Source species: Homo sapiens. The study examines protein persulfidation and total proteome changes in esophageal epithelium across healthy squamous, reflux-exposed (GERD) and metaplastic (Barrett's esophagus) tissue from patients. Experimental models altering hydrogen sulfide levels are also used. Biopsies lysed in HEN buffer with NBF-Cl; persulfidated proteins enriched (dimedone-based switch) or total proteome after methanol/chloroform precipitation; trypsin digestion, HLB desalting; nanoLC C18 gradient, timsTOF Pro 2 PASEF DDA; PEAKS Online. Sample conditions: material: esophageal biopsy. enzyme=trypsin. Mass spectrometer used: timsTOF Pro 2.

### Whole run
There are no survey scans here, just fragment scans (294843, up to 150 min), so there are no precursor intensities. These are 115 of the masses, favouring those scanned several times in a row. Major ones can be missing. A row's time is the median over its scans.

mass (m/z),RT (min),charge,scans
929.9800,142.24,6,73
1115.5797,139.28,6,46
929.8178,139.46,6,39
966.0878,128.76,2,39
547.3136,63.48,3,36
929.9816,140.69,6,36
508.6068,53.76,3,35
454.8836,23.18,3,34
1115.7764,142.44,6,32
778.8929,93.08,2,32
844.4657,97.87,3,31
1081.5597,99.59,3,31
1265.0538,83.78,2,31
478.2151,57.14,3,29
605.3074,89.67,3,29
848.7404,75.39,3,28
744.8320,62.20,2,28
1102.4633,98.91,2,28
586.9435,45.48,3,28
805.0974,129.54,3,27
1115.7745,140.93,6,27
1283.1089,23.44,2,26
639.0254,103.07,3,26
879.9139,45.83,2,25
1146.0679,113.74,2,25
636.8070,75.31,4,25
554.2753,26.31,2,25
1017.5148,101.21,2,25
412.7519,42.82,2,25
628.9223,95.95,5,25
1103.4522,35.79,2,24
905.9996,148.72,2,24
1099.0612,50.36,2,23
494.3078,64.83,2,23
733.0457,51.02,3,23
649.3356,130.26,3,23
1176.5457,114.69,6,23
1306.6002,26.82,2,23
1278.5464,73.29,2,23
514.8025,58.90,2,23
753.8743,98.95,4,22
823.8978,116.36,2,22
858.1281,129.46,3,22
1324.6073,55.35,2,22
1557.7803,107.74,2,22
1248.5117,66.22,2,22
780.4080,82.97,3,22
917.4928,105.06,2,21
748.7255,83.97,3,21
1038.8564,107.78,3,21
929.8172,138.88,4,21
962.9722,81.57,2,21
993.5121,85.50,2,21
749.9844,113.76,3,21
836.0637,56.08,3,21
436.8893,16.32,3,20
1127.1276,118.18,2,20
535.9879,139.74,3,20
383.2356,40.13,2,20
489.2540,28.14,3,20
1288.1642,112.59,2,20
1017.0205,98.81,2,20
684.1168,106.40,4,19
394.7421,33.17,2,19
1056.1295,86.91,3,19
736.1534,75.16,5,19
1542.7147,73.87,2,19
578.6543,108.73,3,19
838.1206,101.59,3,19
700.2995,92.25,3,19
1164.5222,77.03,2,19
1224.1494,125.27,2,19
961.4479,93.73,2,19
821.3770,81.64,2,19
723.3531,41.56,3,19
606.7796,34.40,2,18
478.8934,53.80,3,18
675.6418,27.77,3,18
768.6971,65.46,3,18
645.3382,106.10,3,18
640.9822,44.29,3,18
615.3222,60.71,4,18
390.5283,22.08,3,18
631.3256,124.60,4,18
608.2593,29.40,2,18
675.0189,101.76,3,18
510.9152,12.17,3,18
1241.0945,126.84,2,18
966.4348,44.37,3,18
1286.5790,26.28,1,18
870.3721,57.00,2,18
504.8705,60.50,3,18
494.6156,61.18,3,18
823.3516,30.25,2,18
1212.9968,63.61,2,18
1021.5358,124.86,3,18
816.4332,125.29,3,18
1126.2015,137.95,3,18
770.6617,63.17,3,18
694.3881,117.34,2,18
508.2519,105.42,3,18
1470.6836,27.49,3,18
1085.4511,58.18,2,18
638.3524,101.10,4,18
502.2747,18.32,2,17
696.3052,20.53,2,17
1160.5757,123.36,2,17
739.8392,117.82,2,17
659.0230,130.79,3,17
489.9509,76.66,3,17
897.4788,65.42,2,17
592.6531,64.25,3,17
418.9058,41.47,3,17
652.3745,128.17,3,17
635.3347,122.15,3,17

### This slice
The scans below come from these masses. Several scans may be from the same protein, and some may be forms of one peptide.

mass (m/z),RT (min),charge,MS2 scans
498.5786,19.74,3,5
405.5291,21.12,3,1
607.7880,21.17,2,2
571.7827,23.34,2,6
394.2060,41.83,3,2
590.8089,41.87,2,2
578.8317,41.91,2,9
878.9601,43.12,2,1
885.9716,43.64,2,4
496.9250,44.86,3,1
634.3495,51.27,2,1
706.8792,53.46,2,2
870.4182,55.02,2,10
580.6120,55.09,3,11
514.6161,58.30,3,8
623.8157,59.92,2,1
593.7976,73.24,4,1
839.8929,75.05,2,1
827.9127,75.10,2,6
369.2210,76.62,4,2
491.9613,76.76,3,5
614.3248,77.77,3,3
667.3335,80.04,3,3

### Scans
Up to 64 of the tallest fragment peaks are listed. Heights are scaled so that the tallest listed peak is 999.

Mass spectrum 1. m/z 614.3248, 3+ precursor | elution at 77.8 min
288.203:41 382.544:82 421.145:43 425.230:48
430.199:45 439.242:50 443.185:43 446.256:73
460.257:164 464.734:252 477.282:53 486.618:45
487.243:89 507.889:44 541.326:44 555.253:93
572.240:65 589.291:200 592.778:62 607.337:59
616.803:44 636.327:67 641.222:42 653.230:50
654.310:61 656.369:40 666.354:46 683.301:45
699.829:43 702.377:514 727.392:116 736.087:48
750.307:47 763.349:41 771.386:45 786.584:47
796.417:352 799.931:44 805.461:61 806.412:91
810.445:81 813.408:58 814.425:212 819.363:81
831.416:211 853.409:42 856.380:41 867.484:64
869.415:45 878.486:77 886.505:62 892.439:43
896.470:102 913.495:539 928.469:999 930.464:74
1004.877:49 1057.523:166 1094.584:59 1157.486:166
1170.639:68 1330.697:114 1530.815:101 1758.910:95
Fragment ions: 288.203 = y2+ +LR, 460.257 = y4+ +GD, 589.291 = y5+ +E, 702.377 = y6+ +L, 831.416 = y7+ +E, 928.469 = y8+ +P, 464.734 = y8++, 541.326 = b5+, 656.369 = b6+ +D, 727.392 = b7+ +A, 814.425 = b8+ +S, 913.495 = b9+ +V, 813.408 = y7-H2O+, 796.417 = b8-H2O+, 896.470 = b9-NH3+
Candidate: LKGEIDASVPELEGDLR
Confidence in the match: 99%

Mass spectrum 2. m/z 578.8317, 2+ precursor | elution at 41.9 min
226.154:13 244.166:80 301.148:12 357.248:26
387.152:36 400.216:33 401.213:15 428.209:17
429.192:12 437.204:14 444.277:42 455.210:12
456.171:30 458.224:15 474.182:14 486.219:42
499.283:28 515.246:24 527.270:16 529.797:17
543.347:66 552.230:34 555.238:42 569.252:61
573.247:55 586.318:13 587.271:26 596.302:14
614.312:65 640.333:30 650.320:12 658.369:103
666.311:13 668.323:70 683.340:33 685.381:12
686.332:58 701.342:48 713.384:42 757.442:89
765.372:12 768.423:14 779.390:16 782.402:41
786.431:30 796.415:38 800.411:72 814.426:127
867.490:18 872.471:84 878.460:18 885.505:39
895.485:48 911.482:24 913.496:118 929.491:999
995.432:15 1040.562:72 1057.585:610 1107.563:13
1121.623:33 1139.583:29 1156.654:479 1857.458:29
Fragment ions: 244.166 = y2+ +PK, 357.248 = y3+ +L, 444.277 = y4+ +S, 543.347 = y5+ +V, 658.369 = y6+ +D, 757.442 = y7+ +V, 872.471 = y8+ +D, 929.491 = y9+ +G, 1057.585 = y10+ +K, 400.216 = b4+, 499.283 = b5+ +V, 614.312 = b6+ +D, 713.384 = b7+ +V, 800.411 = b8+ +S, 913.496 = b9+ +L, 226.154 = y2-H2O+, 911.482 = y9-H2O+, 1040.562 = y10-NH3+, 596.302 = b6-H2O+, 782.402 = b8-H2O+, 895.485 = b9-H2O+, 586.318 = a6+, 685.381 = a7+, 885.505 = a9+, 1156.654 = prec+, 301.148 = internal KGD, 387.152 = internal GDVD
Candidate: VKGDVDVSLPK
Confidence in the match: 99%

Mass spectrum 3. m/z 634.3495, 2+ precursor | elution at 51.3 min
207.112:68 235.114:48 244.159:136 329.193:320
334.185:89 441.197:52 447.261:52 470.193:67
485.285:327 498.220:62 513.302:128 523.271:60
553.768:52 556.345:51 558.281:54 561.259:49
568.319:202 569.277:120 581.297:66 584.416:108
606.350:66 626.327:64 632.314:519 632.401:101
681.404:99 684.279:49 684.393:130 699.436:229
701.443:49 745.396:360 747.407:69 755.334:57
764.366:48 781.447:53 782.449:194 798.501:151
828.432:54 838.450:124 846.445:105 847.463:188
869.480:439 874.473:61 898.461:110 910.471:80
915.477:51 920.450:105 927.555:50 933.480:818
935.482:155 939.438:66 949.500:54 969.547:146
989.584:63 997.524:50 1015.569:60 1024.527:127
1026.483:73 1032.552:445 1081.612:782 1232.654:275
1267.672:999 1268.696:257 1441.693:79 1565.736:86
Fragment ions: 584.416 = y5+, 699.436 = y6+ +D, 798.501 = y7+ +V, 927.555 = y8+ +E, 1081.612 = y10+ +GP, 470.193 = b5+, 684.279 = b7+ +VD, 1024.527 = b10+ +VKL
Candidate: GEGPEVDVKLPK
Confidence in the match: 99%
Probably mixed in: AYVSTLM(+15.99)GVPGR [z=2] - 329.193 = y3+, 632.314 = y6+, 745.396 = y7+, 846.445 = y8+, 933.480 = y9+, 1032.552 = y10+

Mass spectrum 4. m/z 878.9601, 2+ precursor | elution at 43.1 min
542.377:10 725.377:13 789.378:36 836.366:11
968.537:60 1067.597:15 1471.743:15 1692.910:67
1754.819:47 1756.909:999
Fragment ions: 968.537 = y9+, 1067.597 = y10+ +V, 789.378 = b7+, 1756.909 = prec+
Candidate: VEGEM(+15.99)KVPDVDIKGPK
Confidence in the match: 60%

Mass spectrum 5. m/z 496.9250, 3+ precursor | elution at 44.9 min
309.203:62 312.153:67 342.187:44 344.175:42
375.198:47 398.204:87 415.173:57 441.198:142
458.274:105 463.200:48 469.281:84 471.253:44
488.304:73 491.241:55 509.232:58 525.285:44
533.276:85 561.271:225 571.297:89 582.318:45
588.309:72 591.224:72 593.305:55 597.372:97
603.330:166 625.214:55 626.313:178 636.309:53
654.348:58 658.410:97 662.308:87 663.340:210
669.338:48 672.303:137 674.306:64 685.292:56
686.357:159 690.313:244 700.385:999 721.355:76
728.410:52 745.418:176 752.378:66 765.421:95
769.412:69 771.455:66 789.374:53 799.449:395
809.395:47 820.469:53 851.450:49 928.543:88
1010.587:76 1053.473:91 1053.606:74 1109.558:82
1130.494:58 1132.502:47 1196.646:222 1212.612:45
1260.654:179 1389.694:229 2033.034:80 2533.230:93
Fragment ions: 488.304 = y4+, 603.330 = y5+ +D, 700.385 = y6+ +P, 799.449 = y7+ +V, 1260.654 = y11+, 1389.694 = y12+ +E, 415.173 = b4+, 690.313 = b6+ +M(+15.99)K, 789.374 = b7+ +V, 342.187 = y6-NH3++, 1010.587 = y9-CH4SO+, 593.305 = y10-H2O++, 1196.646 = y11-CH4SO+, 626.313 = b6-CH4SO+, 672.303 = b6-H2O+, 491.241 = prec-NH3+++, 312.153 = internal VPD, 441.198 = internal PDVE
Candidate: VEGEM(+15.99)KVPDVEIK
Confidence in the match: 99%

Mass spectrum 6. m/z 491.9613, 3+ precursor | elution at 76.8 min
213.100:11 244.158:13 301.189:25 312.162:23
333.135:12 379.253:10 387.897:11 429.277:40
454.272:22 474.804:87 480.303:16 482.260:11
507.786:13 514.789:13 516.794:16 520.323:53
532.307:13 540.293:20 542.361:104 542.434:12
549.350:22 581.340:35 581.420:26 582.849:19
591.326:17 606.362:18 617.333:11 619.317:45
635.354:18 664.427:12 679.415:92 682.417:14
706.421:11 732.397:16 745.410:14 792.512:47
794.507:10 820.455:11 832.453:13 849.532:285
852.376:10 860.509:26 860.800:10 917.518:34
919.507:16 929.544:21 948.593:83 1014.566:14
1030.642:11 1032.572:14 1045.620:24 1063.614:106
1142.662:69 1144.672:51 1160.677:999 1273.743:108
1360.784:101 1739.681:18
Fragment ions: 301.189 = y3+ +GPK, 429.277 = y4+ +K, 542.361 = y5+ +L, 679.415 = y6+ +H, 792.512 = y7+ +L, 849.532 = y8+ +G, 948.593 = y9+ +V, 474.804 = y9++, 1063.614 = y10+ +D, 532.307 = y10++, 1160.677 = y11+ +P, 1273.743 = y12+ +I, 1360.784 = y13+ +S, 1045.620 = b10+, 1142.662 = y11-H2O+, 482.260 = internal PDVGL, 619.317 = internal PDVGLH
Candidate: ISIPDVGLHLKGPK
Confidence in the match: 99%

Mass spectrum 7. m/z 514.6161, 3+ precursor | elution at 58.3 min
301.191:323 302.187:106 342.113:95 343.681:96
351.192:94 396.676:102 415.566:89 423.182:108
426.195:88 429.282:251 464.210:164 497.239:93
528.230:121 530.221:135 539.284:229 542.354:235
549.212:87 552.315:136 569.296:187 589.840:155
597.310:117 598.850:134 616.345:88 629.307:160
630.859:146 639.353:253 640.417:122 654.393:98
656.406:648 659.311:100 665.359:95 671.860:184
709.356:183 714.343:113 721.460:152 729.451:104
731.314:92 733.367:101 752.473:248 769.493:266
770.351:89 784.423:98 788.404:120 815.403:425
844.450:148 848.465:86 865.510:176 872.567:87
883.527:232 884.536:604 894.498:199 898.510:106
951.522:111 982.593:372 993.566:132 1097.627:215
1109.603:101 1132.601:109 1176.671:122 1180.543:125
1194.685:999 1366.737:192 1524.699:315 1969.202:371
Fragment ions: 301.191 = y3+ +GPK, 429.282 = y4+ +K, 656.406 = y6+ +NL, 769.493 = y7+ +L, 883.527 = y8+ +N, 982.593 = y9+ +V, 1097.627 = y10+ +D, 1194.685 = y11+ +P, 659.311 = b6+, 752.473 = y7-NH3+, 1176.671 = y11-H2O+, 709.356 = b7-CH4SO+, 426.195 = internal PDVN, 539.284 = internal PDVNL
Candidate: ISM(+15.99)PDVNLNLKGPK
Confidence in the match: 99%

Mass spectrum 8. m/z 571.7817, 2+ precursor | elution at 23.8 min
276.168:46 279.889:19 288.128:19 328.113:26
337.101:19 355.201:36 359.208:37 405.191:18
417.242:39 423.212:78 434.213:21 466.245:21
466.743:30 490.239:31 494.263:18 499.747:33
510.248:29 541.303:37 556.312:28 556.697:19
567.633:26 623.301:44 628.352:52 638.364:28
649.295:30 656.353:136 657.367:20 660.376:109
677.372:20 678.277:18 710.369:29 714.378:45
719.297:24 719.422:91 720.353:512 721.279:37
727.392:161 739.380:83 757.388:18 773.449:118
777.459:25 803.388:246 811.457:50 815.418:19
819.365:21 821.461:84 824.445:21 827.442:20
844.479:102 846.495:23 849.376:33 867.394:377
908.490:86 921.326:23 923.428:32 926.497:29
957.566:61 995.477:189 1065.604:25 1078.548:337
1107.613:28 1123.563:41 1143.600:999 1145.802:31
Fragment ions: 494.263 = y4+, 623.301 = y5+ +E, 720.353 = y6+ +P, 867.394 = y7+ +M(+15.99), 995.477 = y8+ +K, 276.168 = b2+ +FK, 649.295 = b5+ +M(+15.99)PE, 656.353 = y6-CH4SO+, 803.388 = y7-CH4SO+, 849.376 = y7-H2O+, 405.191 = b3-H2O+, 819.365 = b7-CH4SO+
Candidate: FKM(+15.99)PEM(+15.99)SIK
Confidence in the match: 99%
Probably mixed in: GELALKDAQAK [z=2] - 417.242 = y4+, 727.392 = b7+, 773.449 = y7+, 844.479 = y8+, 957.566 = y9+

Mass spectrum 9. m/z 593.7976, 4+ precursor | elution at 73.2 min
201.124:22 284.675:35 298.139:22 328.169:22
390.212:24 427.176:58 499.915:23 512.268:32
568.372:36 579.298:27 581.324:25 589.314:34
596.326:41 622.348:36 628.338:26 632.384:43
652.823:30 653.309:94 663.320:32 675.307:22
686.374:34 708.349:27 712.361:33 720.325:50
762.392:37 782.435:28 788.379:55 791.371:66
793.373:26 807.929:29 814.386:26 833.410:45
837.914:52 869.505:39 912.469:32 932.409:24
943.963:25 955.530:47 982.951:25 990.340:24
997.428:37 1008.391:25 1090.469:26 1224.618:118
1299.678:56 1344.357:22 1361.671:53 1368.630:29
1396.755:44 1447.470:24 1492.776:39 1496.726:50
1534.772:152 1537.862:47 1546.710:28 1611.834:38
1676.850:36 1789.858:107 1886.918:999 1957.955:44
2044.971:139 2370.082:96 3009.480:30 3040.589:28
Fragment ions: 632.384 = y5+, 955.530 = y7+ +WH, 1224.618 = y10+ +GPD, 1361.671 = y11+ +H, 788.379 = y13++ +DV, 837.914 = y14++ +V, 1789.858 = y15+ +D, 1886.918 = y16+ +P, 943.963 = y16++, 1957.955 = y17+ +A, 2044.971 = y18+ +S, 793.373 = b15-H2O++, 201.124 = internal IS
Candidate: VDISAPDVDVHGPDWHLKM(+15.99)PK
Confidence in the match: 99%

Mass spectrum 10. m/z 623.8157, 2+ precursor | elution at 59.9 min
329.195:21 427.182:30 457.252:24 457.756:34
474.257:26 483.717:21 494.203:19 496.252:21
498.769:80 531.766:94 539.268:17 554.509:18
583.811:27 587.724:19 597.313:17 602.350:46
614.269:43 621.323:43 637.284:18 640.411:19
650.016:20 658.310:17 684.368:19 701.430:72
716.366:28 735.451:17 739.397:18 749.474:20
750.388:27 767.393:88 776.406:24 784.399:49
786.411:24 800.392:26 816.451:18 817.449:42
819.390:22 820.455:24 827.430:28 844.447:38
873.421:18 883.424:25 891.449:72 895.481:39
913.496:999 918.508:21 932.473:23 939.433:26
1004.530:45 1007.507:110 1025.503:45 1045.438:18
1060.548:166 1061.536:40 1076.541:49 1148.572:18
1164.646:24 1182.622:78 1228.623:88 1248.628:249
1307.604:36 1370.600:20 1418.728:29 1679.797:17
Fragment ions: 602.350 = y5+, 701.430 = y6+ +V, 816.451 = y7+ +D, 913.496 = y8+ +P, 457.252 = y8++, 1060.548 = y9+ +M(+15.99), 895.481 = y8-H2O+, 427.182 = internal PDVD
Candidate: VSM(+15.99)PDVDLNLK
Confidence in the match: 99%

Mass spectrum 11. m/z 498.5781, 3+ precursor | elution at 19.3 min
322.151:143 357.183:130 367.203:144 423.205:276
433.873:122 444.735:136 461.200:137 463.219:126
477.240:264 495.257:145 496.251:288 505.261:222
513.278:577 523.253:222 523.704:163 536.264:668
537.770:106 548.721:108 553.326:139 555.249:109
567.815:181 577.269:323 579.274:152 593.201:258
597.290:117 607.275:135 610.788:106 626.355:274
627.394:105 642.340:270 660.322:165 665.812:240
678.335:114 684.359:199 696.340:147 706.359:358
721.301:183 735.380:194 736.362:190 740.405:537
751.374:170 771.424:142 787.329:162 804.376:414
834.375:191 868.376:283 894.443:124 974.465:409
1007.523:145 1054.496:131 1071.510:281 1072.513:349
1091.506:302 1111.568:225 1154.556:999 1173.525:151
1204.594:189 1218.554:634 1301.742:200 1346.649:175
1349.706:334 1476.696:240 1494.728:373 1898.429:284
Fragment ions: 513.278 = y4+, 626.355 = y5+ +I, 740.405 = y6+ +N, 974.465 = y8+ +SM(+15.99), 1071.510 = y9+ +P, 536.264 = y9++, 1218.554 = y10+ +M(+15.99), 1346.649 = y11+ +K, 423.205 = b3+ +FKM(+15.99), 868.376 = b7+, 555.249 = b9++ +IQ, 367.203 = y3-H2O+, 496.251 = y4-NH3+, 1007.523 = y9-CH4SO+, 1054.496 = y9-NH3+, 1154.556 = y10-CH4SO+, 1091.506 = b9-H2O+, 665.812 = b11-NH3++, 1072.513 = y9+ iso1
Candidate: FKM(+15.99)PSM(+15.99)NIQTHK
Confidence in the match: 99%

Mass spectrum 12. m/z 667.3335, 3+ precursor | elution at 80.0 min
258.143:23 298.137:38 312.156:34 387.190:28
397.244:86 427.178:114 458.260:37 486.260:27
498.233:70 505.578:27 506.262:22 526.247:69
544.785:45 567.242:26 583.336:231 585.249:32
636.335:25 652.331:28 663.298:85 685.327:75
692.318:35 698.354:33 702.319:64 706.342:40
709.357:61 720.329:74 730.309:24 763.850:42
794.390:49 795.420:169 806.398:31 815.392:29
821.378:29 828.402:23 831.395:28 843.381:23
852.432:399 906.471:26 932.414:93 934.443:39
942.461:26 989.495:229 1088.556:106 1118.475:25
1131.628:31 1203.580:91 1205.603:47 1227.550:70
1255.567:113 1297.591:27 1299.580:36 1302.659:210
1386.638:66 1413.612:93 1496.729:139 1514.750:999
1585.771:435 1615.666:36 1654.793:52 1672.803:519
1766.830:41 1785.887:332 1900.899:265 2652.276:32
Compared with scan 9, this peptide measures about 372.18 Da lighter. Shifted by that mass: scan 9's y7+ to 583.336 (y4+ here), y10+ to 852.432 (y7+ here), y11+ to 989.495 (y8+ here), y16+ to 1514.750 (y13+ here), y17+ to 1585.771 (y14+ here).
Fragment ions: 583.336 = y4+, 698.354 = y5+ +D, 795.420 = y6+ +P, 852.432 = y7+ +G, 989.495 = y8+ +H, 1088.556 = y9+ +V, 544.785 = y9++, 1203.580 = y10+ +D, 1302.659 = y11+ +V, 709.357 = y12++ +D, 1514.750 = y13+ +P, 1585.771 = y14+ +A, 1672.803 = y15+ +S, 1785.887 = y16+ +I, 1900.899 = y17+ +D, 486.260 = b5+, 1205.603 = b12+, 1496.729 = y13-H2O+, 1654.793 = y15-H2O+, 828.402 = y15-NH3++, 942.461 = y17-NH3++, 458.260 = a5+, 312.156 = internal PDV, 387.190 = internal DISA, 526.247 = internal PDVDV
Candidate: VDISAPDVDVHGPDWHLK
Confidence in the match: 99%

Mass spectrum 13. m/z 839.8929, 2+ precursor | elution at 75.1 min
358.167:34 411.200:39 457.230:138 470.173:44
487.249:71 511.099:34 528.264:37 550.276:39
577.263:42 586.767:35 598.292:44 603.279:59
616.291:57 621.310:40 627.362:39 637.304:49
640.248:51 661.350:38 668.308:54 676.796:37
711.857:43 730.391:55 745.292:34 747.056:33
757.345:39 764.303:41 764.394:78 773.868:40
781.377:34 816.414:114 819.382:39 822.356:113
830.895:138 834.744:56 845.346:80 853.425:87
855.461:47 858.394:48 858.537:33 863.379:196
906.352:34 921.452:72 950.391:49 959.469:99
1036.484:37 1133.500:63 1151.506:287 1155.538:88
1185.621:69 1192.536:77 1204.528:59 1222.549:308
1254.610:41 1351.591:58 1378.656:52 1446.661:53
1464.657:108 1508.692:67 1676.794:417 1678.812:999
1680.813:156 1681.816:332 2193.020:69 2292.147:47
Fragment ions: 487.249 = y5+, 616.291 = y6+ +E, 816.414 = y8+ +SL, 1151.506 = y11+ +PD(+23.96)V, 1222.549 = y12+ +A, 1351.591 = y13+ +E, 1464.657 = y14+ +I, 457.230 = b4+, 528.264 = b5+ +A, 764.303 = b7+ +PD(+23.96), 863.379 = b8+ +V, 950.391 = b9+ +S, 1192.536 = b11+ +LE, 598.292 = y6-H2O+, 1133.500 = y11-H2O+, 1204.528 = y12-H2O+, 1446.661 = y14-H2O+, 845.346 = b8-H2O+, 830.895 = prec-H2O++
Candidate: VDIEAPDVSLEGPEGK with an aluminium ion in place of three protons (+23.958 Da); the site is not settled
Confidence in the match: 90%

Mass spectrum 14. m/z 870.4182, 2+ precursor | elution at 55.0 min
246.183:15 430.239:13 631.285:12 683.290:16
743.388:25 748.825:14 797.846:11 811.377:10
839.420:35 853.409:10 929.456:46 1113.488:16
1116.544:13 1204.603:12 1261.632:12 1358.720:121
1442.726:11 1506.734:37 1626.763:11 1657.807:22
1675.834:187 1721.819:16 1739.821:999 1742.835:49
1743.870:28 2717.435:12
Fragment ions: 246.183 = y2+ +VK, 743.388 = y7+, 929.456 = y9+ +GE, 1204.603 = y11+ +FK, 1261.632 = y12+ +G, 1358.720 = y13+ +P, 683.290 = b6+, 811.377 = b7+ +K, 1739.821 = prec+
Candidate: FSM(+15.99)PGFKGEGPEVDVK
Confidence in the match: 90%

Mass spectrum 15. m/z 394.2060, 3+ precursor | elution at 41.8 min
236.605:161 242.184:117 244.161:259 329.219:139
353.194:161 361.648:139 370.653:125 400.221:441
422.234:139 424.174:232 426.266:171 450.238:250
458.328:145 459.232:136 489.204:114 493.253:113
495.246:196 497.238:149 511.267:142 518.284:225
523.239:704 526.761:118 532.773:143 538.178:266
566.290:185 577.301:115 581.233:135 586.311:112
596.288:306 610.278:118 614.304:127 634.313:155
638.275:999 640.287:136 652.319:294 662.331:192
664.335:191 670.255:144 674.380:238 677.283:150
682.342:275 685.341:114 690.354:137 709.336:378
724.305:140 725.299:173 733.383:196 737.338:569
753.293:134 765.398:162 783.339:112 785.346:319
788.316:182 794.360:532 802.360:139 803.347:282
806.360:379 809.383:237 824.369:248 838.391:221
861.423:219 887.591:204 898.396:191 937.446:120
Compared with scan 2, the neutral mass is about 23.95 Da heavier. Recurring here: that scan's y2+. Shifted by that mass: that scan's b4+ to 424.174, b5+ to 523.239, b6+ to 638.275, b7+ to 737.338, b8+ to 824.369.
Fragment ions: 244.161 = y2+ +PK, 424.174 = b4+, 523.239 = b5+ +V, 638.275 = b6+ +D, 737.338 = b7+ +V, 824.369 = b8+ +S, 937.446 = b9+ +L, 426.266 = y4-H2O+, 532.773 = y10-NH3++, 806.360 = b8-H2O+, 495.246 = a5+, 709.336 = a7+
Candidate: VKGDVDVSLPK + an aluminium ion in place of three protons (+23.958 Da) (site open)
Confidence in the match: 90%

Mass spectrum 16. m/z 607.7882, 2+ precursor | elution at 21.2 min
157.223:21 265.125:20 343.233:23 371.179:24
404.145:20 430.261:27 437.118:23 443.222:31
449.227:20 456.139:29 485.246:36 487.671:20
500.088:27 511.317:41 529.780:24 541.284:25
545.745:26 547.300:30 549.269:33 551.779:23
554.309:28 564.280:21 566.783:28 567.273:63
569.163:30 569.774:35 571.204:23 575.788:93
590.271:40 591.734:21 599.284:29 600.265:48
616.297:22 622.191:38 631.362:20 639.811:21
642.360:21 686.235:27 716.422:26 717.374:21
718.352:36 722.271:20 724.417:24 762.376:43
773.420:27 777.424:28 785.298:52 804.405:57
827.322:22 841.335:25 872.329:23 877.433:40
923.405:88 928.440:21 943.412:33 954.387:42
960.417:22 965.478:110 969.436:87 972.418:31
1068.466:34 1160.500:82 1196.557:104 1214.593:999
Fragment ions: -
Candidate: no reliable match

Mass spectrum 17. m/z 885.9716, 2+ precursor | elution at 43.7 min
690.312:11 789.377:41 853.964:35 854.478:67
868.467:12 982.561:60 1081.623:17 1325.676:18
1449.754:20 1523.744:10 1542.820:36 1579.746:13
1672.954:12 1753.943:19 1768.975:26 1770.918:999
Relative to scan 5, the neutral mass is about 282.18 Da heavier. Recurring here: scan 5's b6+ and b7+. Moved by the same mass: that scan's y6+ to 982.561 (y9+ here), y7+ to 1081.623 (y10+ here), y11+ to 1542.820 (y14+ here).
Fragment ions: 982.561 = y9+, 1081.623 = y10+ +V, 1542.820 = y14+, 690.312 = b6+, 789.377 = b7+ +V, 853.964 = prec-CH4SO++, 1770.918 = prec+
Candidate: VEGEM(+15.99)KVPDVEIKGPK
Confidence in the match: 60%

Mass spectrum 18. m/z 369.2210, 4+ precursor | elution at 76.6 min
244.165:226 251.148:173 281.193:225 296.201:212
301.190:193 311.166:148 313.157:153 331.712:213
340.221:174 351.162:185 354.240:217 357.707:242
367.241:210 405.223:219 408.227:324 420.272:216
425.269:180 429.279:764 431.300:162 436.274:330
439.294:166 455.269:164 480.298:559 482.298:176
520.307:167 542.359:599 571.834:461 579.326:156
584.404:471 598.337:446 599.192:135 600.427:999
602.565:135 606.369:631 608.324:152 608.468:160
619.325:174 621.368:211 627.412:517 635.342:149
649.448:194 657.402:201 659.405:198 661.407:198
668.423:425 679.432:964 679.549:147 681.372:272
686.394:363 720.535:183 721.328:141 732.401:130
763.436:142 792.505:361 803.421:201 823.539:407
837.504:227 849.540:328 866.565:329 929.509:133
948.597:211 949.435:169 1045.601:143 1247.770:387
Same neutral mass as scan 6, at another charge and at about the same time. The peaks in common include scan 6's b10+, y3+, y4+, y5+, y7+, y8+ and y9+.
Fragment ions: 244.165 = y2+ +PK, 301.190 = y3+ +G, 429.279 = y4+ +K, 542.359 = y5+ +L, 679.432 = y6+ +H, 340.221 = y6++, 792.505 = y7+ +L, 849.540 = y8+ +G, 425.269 = y8++, 948.597 = y9+ +V, 1045.601 = b10+, 571.834 = y11-H2O++, 296.201 = b3-H2O+
Candidate: ISIPDVGLHLKGPK
Confidence in the match: 99%

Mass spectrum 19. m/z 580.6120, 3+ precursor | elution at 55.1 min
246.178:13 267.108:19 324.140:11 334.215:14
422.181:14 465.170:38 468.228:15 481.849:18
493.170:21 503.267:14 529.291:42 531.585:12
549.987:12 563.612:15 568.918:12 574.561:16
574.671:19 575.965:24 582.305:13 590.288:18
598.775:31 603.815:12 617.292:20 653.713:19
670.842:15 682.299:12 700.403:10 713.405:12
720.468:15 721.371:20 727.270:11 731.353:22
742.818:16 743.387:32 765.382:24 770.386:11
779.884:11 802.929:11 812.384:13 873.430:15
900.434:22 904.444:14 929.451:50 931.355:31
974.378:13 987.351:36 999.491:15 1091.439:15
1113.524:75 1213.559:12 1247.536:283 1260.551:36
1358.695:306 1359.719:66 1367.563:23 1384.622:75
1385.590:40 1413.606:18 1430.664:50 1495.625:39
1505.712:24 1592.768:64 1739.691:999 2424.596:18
Same neutral mass as scan 14, in a different charge state and at about the same time. The peaks in common include scan 14's y2+, y7+, y9+ and y13+.
Fragment ions: 246.178 = y2+ +VK, 743.387 = y7+, 929.451 = y9+ +GE, 1358.695 = y13+, 1505.712 = y14+ +M(+15.99), 1592.768 = y15+ +S, 531.585 = y15+++, 670.842 = y13-H2O++
Candidate: FSM(+15.99)PGFKGEGPEVDVK
Confidence in the match: 90%

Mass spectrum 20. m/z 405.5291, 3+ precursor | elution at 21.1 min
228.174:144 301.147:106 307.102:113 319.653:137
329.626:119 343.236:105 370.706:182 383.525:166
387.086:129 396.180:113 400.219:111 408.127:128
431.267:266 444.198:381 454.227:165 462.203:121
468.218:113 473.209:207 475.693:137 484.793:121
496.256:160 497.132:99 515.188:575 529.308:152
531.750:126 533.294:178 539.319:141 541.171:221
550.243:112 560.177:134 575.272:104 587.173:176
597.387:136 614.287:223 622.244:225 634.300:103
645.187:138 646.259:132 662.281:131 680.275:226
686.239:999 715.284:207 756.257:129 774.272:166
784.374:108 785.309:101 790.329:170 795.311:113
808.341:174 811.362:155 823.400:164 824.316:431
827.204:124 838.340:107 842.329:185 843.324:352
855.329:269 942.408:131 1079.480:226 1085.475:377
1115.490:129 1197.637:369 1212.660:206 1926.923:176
Fragment ions: 343.236 = y3+ +VPK, 1115.490 = y10+, 228.174 = b2+ +VK, 400.219 = b4+ +GD, 686.239 = b6+ +M(+15.99)D(+23.96), 785.309 = b7+ +V, 622.244 = b6-CH4SO+, 808.341 = b8-CH4SO+, 855.329 = b8-NH3+
Candidate: VKGDM(+15.99)DVSVPK and an aluminium ion in place of three protons (+23.958 Da), position not fixed by the fragments
Confidence in the match: 90%

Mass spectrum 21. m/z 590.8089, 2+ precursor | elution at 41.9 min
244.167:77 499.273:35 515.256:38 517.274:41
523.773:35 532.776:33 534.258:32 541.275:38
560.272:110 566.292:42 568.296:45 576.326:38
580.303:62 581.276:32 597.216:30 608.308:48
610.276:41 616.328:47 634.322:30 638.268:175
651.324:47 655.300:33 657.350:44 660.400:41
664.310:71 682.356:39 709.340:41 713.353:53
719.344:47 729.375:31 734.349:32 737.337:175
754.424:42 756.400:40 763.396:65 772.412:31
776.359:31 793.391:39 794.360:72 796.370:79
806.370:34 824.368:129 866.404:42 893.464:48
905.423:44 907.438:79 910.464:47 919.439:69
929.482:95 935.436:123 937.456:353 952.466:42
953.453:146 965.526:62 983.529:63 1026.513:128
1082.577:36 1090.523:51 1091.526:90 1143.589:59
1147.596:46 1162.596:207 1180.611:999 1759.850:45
The same neutral mass as scan 15, in a different charge state and at about the same time. A modification may sit on another residue here, which would move the fragments between the two sites. Shared peaks include scan 15's b6+, b7+, b8+, b9+ and y2+.
Fragment ions: 244.167 = y2+ +PK, 953.453 = y9+, 541.275 = y10++ +K, 638.268 = b6+, 737.337 = b7+ +V, 824.368 = b8+ +S, 937.456 = b9+ +L, 763.396 = y7-H2O+, 935.436 = y9-H2O+, 806.370 = b8-H2O+, 919.439 = b9-H2O+, 610.276 = a6+, 709.340 = a7+, 796.370 = a8+, 1180.611 = prec+
Candidate: VKGDVDVSLPK and an aluminium ion in place of three protons (+23.958 Da), position not fixed by the fragments
Confidence in the match: 90%

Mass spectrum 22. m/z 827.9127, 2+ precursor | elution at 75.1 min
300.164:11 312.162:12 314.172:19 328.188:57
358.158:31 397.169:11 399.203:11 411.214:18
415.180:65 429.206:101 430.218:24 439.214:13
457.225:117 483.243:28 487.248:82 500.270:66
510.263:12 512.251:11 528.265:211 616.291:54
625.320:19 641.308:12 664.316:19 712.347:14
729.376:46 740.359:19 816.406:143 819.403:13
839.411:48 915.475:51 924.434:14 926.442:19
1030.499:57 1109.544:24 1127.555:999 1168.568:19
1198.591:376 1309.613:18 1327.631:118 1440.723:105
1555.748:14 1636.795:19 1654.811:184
Compared with scan 13, the neutral mass is about 23.96 Da lighter. The peaks in common include scan 13's b4+, b5+, y5+, y6+ and y8+. Moved by the same mass: that scan's b8+ to 839.411, b9+ to 926.442, b11+ to 1168.568, y11+ to 1127.555, y12+ to 1198.591.
Fragment ions: 487.248 = y5+, 616.291 = y6+ +E, 729.376 = y7+ +L, 816.406 = y8+ +S, 915.475 = y9+ +V, 1030.499 = y10+ +D, 1127.555 = y11+ +P, 1198.591 = y12+ +A, 1327.631 = y13+ +E, 664.316 = y13++, 1440.723 = y14+ +I, 1555.748 = y15+ +D, 328.188 = b3+ +VDI, 457.225 = b4+ +E, 528.265 = b5+ +A, 625.320 = b6+ +P, 839.411 = b8+ +DV, 926.442 = b9+ +S, 1168.568 = b11+ +LE, 712.347 = y7-NH3+, 1109.544 = y11-H2O+, 1309.613 = y13-H2O+, 439.214 = b4-H2O+, 500.270 = a5+, 819.403 = prec-NH3++, 1654.811 = prec+, 314.172 = internal IEA, 358.158 = internal DIE, 641.308 = internal PDVSLE
Candidate: VDIEAPDVSLEGPEGK
Confidence in the match: 99%

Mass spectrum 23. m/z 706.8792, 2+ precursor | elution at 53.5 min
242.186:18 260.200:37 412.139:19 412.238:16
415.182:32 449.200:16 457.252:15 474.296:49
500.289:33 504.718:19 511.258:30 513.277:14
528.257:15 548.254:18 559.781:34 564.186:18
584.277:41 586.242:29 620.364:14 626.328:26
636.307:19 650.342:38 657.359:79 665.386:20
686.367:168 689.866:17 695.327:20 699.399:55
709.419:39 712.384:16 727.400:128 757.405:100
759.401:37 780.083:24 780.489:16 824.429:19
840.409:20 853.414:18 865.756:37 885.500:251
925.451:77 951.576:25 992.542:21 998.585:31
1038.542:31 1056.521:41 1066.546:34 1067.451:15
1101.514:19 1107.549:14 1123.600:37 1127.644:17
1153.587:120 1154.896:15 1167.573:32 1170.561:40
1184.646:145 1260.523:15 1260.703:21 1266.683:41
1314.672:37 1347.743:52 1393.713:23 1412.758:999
Fragment ions: 260.200 = y2+ +IK, 474.296 = y4+ +VD, 686.367 = y6+ +PD, 757.405 = y7+ +A, 885.500 = y8+ +K, 998.585 = y9+ +I, 1127.644 = y10+ +E, 1184.646 = y11+ +G, 657.359 = y12++ +E, 415.182 = b4+, 528.257 = b5+ +I, 727.400 = b7+ +KA, 1038.542 = b10+ +PDV, 1153.587 = b11+ +D, 242.186 = y2-H2O+, 511.258 = b10-NH3++, 699.399 = a7+, 1412.758 = prec+
Candidate: VEGEIKAPDVDIK
Confidence in the match: 99%

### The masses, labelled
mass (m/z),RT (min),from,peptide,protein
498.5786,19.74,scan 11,FKM(+15.99)PSM(+15.99)NIQTHK,AHNAK
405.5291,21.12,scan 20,"VKGDM(+15.99)DVSVPK and an aluminium ion in place of three protons (+23.958 Da), position not fixed by the fragments",AHNAK
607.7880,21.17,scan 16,unassigned,-
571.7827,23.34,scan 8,FKM(+15.99)PEM(+15.99)SIK,AHNAK
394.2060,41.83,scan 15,"VKGDVDVSLPK plus an aluminium ion in place of three protons (+23.958 Da), site not determined",AHNAK
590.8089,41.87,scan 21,"VKGDVDVSLPK and an aluminium ion in place of three protons (+23.958 Da), position not fixed by the fragments",AHNAK
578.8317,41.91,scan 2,VKGDVDVSLPK,AHNAK
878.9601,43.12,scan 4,VEGEM(+15.99)KVPDVDIKGPK (uncertain),"AHNAK, if the peptide is right"
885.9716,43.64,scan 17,VEGEM(+15.99)KVPDVEIKGPK (uncertain),"AHNAK, if the peptide is right"
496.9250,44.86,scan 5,VEGEM(+15.99)KVPDVEIK,AHNAK
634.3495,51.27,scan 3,GEGPEVDVKLPK,AHNAK
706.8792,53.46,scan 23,VEGEIKAPDVDIK,AHNAK
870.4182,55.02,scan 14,FSM(+15.99)PGFKGEGPEVDVK,AHNAK
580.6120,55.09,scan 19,FSM(+15.99)PGFKGEGPEVDVK,AHNAK
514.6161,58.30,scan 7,ISM(+15.99)PDVNLNLKGPK,AHNAK
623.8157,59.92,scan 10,VSM(+15.99)PDVDLNLK,AHNAK
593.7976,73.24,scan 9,VDISAPDVDVHGPDWHLKM(+15.99)PK,AHNAK
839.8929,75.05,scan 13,VDIEAPDVSLEGPEGK with an aluminium ion in place of three protons (+23.958 Da) (unlocalised),AHNAK
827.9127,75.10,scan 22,VDIEAPDVSLEGPEGK,AHNAK
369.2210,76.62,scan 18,ISIPDVGLHLKGPK,AHNAK
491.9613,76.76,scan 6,ISIPDVGLHLKGPK,AHNAK
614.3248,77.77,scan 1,LKGEIDASVPELEGDLR,AHNAK
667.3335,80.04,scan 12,VDISAPDVDVHGPDWHLK,AHNAK

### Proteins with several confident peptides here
- Scans 1, 2, 3, 5, 6, 7, 8, 9, 10, 11, 12, 13, 14, 15, 18, 19, 20, 21, 22 and 23: 15 peptides of Neuroblast differentiation-associated protein AHNAK (AHNAK, Q09666). These scans cover residues 1162-1177, 1220-1232, 1364-1384, 1390-1408, 1439-1447, 1451-1464, 1476-1488, 1567-1578, 1667-1677, 1781-1791, 1795-1811, 2131-2141 and 2184-2197 of its 5890 residues. Scans 4 and 17 may belong here too.